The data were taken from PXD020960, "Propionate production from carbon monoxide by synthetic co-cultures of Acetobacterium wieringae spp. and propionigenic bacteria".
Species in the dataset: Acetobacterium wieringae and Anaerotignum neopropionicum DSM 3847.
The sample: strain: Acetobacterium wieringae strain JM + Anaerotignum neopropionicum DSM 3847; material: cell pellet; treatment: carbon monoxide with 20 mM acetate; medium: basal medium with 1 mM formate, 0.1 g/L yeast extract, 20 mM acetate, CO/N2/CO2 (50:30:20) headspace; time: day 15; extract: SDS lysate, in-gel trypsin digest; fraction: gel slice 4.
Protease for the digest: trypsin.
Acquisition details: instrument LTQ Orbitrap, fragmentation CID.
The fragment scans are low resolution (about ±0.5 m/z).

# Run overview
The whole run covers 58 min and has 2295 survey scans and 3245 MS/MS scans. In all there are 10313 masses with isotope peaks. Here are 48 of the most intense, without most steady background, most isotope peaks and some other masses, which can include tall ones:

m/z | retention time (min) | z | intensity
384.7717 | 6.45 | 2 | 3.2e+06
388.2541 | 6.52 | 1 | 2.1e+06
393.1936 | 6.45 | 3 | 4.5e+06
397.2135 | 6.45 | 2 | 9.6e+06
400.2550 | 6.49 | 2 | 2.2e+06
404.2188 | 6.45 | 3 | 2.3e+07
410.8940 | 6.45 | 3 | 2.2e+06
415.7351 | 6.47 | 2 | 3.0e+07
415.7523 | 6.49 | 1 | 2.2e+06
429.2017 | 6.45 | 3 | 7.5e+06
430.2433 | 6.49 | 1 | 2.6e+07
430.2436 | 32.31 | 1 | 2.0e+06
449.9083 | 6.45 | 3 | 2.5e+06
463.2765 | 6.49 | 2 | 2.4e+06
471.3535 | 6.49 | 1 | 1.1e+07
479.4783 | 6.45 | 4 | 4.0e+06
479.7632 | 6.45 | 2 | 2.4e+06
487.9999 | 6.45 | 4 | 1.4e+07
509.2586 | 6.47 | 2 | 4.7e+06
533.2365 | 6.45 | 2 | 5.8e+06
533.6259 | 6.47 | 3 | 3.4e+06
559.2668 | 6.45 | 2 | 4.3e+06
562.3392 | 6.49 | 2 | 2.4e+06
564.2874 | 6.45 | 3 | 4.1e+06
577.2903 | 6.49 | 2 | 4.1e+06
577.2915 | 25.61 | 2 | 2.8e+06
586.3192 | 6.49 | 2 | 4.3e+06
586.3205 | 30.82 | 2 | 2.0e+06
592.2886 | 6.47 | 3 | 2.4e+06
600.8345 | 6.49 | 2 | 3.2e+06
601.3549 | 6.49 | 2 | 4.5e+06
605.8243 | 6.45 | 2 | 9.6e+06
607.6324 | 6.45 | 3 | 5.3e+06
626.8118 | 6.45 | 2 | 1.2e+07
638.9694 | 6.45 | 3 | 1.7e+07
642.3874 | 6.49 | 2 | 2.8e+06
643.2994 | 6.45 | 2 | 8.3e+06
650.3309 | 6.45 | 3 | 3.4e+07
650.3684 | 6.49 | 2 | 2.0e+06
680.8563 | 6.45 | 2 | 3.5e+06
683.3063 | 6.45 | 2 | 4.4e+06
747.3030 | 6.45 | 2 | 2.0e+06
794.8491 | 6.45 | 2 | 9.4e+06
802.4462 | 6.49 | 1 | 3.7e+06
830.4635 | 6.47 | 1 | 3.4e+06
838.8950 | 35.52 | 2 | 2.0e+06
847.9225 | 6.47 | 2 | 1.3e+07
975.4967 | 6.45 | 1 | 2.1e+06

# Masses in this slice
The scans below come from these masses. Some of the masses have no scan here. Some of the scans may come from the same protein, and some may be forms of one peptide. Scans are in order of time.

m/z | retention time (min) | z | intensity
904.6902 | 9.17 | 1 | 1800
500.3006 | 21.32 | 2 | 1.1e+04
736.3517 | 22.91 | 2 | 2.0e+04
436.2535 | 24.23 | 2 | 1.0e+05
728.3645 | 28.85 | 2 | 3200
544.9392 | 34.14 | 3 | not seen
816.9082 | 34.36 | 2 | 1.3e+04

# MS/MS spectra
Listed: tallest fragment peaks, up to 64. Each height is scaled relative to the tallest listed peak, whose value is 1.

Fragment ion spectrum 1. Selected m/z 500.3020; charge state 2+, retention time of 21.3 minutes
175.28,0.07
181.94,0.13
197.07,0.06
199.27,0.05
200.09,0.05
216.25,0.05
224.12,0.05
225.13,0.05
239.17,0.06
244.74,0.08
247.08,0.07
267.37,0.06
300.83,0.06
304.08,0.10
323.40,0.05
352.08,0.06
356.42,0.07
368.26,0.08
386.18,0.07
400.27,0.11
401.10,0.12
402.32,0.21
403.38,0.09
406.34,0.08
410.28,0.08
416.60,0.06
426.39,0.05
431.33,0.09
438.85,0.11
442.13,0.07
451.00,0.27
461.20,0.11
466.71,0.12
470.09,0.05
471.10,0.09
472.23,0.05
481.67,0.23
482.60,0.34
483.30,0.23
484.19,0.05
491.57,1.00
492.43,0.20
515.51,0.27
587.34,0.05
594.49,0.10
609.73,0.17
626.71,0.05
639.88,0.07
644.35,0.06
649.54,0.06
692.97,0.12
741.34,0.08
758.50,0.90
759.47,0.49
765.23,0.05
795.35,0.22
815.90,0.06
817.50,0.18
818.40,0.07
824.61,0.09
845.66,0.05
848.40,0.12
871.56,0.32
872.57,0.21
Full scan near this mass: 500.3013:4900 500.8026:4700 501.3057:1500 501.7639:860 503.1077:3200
Sequence: KLNEINLR
Reliability: 99%
Assignments: 175.28: y1; 224.12: b2-H2O; 356.42: b3; 402.32: y3; 491.57: prec-H2O++; 515.51: y4; 644.35: y5; 758.50: y6; 759.47: y6 iso1; 871.56: y7; 872.57: y7 iso1

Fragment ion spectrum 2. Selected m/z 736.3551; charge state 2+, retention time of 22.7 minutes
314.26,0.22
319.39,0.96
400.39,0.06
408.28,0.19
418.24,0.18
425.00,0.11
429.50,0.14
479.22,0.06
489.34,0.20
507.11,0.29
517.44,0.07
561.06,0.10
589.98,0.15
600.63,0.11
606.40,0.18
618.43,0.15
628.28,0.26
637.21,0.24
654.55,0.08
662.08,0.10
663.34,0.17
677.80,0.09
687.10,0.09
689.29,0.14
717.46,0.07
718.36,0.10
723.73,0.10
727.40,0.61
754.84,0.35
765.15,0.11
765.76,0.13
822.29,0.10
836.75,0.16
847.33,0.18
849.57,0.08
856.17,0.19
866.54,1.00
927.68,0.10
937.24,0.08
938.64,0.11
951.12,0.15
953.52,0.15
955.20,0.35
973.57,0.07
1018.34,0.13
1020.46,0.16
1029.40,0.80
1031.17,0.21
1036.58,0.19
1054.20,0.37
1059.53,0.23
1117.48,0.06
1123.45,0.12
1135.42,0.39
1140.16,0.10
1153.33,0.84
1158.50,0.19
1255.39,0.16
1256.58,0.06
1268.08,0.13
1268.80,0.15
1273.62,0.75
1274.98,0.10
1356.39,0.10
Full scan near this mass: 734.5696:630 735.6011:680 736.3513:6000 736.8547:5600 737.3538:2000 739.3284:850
Sequence: VVDEYTM[Oxidation]TVVDGK
Reliability: 99%
Assignments: 314.26: b3; 319.39: y3; 400.39: y4-H2O; 418.24: y4; 517.44: y5; 606.40: b5; 618.43: y6; 637.21: y11++; 687.10: y12++; 689.29: b6-H2O; 727.40: prec-H2O++; 765.15: y7; 866.54: y8; 955.20: b8; 1029.40: y9; 1036.58: b9-H2O; 1054.20: b9; 1135.42: b10-H2O; 1153.33: b10; 1158.50: y10; 1273.62: y11

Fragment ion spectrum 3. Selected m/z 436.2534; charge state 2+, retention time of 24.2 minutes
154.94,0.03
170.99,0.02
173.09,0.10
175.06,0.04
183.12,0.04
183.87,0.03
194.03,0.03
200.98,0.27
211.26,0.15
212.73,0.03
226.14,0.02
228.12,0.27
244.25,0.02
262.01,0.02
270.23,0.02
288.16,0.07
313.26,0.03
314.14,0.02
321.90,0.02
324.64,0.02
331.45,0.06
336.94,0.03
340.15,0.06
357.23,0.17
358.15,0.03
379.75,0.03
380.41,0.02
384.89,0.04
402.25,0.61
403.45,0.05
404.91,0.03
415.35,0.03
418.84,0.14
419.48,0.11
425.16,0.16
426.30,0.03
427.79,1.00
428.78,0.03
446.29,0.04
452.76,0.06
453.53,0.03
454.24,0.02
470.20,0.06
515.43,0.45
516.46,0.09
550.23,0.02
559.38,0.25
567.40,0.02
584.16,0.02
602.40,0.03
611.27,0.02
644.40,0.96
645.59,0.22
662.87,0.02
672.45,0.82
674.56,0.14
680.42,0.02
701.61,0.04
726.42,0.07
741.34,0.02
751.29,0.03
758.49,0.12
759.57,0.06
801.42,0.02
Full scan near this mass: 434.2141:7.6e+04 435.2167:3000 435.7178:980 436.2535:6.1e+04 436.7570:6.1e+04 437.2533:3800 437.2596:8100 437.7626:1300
Compared with scan 1, the neutral mass is about 128.10 Da lighter. Shared peaks include scan 1's y1, y3, y4, y5 and y6. Shifted by that mass: scan 1's b3 to 228.12 (b2 here).
Sequence: LNEINLR
Reliability: 95%
Assignments: 175.06: y1; 211.26: b2-NH3; 228.12: b2; 270.23: y2-H2O; 288.16: y2; 340.15: b3-NH3; 357.23: b3; 358.15: b3 iso1; 379.75: y6++; 402.25: y3; 403.45: y3 iso1; 470.20: b4; 515.43: y4; 516.46: y4 iso1; 644.40: y5; 645.59: y5 iso1; 680.42: b6-NH3; 758.49: y6; 759.57: y6 iso1

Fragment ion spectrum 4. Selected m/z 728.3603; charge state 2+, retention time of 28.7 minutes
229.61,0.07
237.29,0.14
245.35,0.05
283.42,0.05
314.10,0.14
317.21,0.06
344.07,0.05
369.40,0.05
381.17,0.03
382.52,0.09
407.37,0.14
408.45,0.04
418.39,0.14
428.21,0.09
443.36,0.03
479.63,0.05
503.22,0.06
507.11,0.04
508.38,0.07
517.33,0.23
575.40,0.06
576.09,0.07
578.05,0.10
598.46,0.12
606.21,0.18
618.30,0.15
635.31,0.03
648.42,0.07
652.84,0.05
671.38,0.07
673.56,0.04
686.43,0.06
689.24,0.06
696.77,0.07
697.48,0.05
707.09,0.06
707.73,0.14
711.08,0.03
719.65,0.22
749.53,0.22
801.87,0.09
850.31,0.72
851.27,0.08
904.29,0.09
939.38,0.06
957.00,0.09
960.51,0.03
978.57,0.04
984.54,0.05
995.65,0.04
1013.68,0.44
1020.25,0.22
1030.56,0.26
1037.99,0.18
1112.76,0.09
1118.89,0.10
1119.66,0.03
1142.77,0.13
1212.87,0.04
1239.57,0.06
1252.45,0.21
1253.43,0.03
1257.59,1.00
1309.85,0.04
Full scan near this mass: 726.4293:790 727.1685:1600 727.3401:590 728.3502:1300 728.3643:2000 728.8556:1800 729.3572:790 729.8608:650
Against scan 2, the neutral mass is about 15.99 Da lighter. The peaks in common include that scan's b3, b5, y4, y5 and y6. Shifted by that mass: scan 2's b8 to 939.38, y7 to 749.53, y8 to 850.31, y9 to 1013.68, y10 to 1142.77.
Sequence: VVDEYTMTVVDGK
Reliability: 99%
Assignments: 314.10: b3; 418.39: y4; 443.36: b4; 517.33: y5; 606.21: b5; 618.30: y6; 689.24: b6-H2O; 719.65: prec-H2O++; 749.53: y7; 850.31: y8; 851.27: y8 iso1; 939.38: b8; 995.65: y9-H2O; 1013.68: y9; 1142.77: y10; 1239.57: y11-H2O; 1252.45: b11; 1253.43: b11 iso1; 1257.59: y11

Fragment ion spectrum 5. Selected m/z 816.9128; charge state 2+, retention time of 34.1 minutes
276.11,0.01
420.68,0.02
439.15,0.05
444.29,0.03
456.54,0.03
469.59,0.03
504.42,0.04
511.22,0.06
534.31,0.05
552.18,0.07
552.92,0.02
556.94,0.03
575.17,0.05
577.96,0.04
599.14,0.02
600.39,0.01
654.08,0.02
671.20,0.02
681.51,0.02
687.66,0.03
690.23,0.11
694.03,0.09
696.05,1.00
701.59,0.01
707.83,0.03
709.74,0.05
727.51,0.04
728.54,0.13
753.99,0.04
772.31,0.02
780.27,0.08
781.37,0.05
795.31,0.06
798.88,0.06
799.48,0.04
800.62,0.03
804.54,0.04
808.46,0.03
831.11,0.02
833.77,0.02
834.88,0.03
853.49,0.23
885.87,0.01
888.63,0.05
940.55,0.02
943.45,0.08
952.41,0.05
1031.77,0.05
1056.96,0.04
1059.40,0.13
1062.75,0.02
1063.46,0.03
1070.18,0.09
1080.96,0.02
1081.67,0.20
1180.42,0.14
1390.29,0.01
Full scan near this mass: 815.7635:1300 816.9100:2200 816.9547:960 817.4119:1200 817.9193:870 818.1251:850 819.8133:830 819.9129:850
Sequence: LEPIVEVYDANNEK
Reliability: 99%
Assignments: 276.11: y2; 534.31: b5-H2O; 552.18: b5; 575.17: y5; 681.51: b6; 690.23: y6; 696.05: y12++; 780.27: b7; 853.49: y7; 943.45: b8; 952.41: y8; 1063.46: y9-H2O; 1081.67: y9; 1180.42: y10

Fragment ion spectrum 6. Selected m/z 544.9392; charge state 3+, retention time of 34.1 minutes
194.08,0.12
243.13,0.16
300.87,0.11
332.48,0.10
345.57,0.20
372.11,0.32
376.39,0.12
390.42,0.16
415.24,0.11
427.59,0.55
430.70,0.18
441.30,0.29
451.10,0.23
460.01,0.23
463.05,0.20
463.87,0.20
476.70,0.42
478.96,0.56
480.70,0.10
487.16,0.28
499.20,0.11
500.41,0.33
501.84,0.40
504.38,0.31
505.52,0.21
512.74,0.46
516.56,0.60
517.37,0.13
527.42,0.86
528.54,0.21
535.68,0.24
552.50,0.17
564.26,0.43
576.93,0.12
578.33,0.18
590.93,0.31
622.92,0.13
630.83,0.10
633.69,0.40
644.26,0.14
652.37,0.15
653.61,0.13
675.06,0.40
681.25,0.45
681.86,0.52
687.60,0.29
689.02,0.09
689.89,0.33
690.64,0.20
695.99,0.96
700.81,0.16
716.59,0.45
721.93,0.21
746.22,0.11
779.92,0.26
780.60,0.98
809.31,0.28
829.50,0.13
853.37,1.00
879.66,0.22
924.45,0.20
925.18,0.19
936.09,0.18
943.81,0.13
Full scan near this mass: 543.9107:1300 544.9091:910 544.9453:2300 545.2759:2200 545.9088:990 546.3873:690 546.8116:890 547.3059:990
Same neutral mass as scan 5, at another charge and at about the same time. Recurring here: that scan's b5, b6, b7, y7 and y12++.
Sequence: LEPIVEVYDANNEK
Reliability: 90%
Assignments: 243.13: b2; 390.42: y3; 427.59: y7++; 476.70: y8++; 504.38: y4; 552.50: b5; 590.93: y10++; 681.25: b6; 695.99: y12++; 780.60: b7; 853.37: y7

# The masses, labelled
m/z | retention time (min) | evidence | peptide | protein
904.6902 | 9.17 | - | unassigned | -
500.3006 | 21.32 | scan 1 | KLNEINLR | hndB
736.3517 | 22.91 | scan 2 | VVDEYTM[Oxidation]TVVDGK | hndB
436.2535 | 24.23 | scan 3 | LNEINLR | hndB
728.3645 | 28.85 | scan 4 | VVDEYTMTVVDGK | hndB
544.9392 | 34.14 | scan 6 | LEPIVEVYDANNEK | hndB
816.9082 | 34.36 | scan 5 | LEPIVEVYDANNEK | hndB

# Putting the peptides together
- Scans 1, 2, 3, 4, 5 and 6: 4 peptides of (2Fe-2S) ferredoxin domain-containing protein (hndB, A0A1F2PLV9, Acetobacterium wieringae). These scans cover residues 15-22, 75-88 and 112-124 of its 132 residues.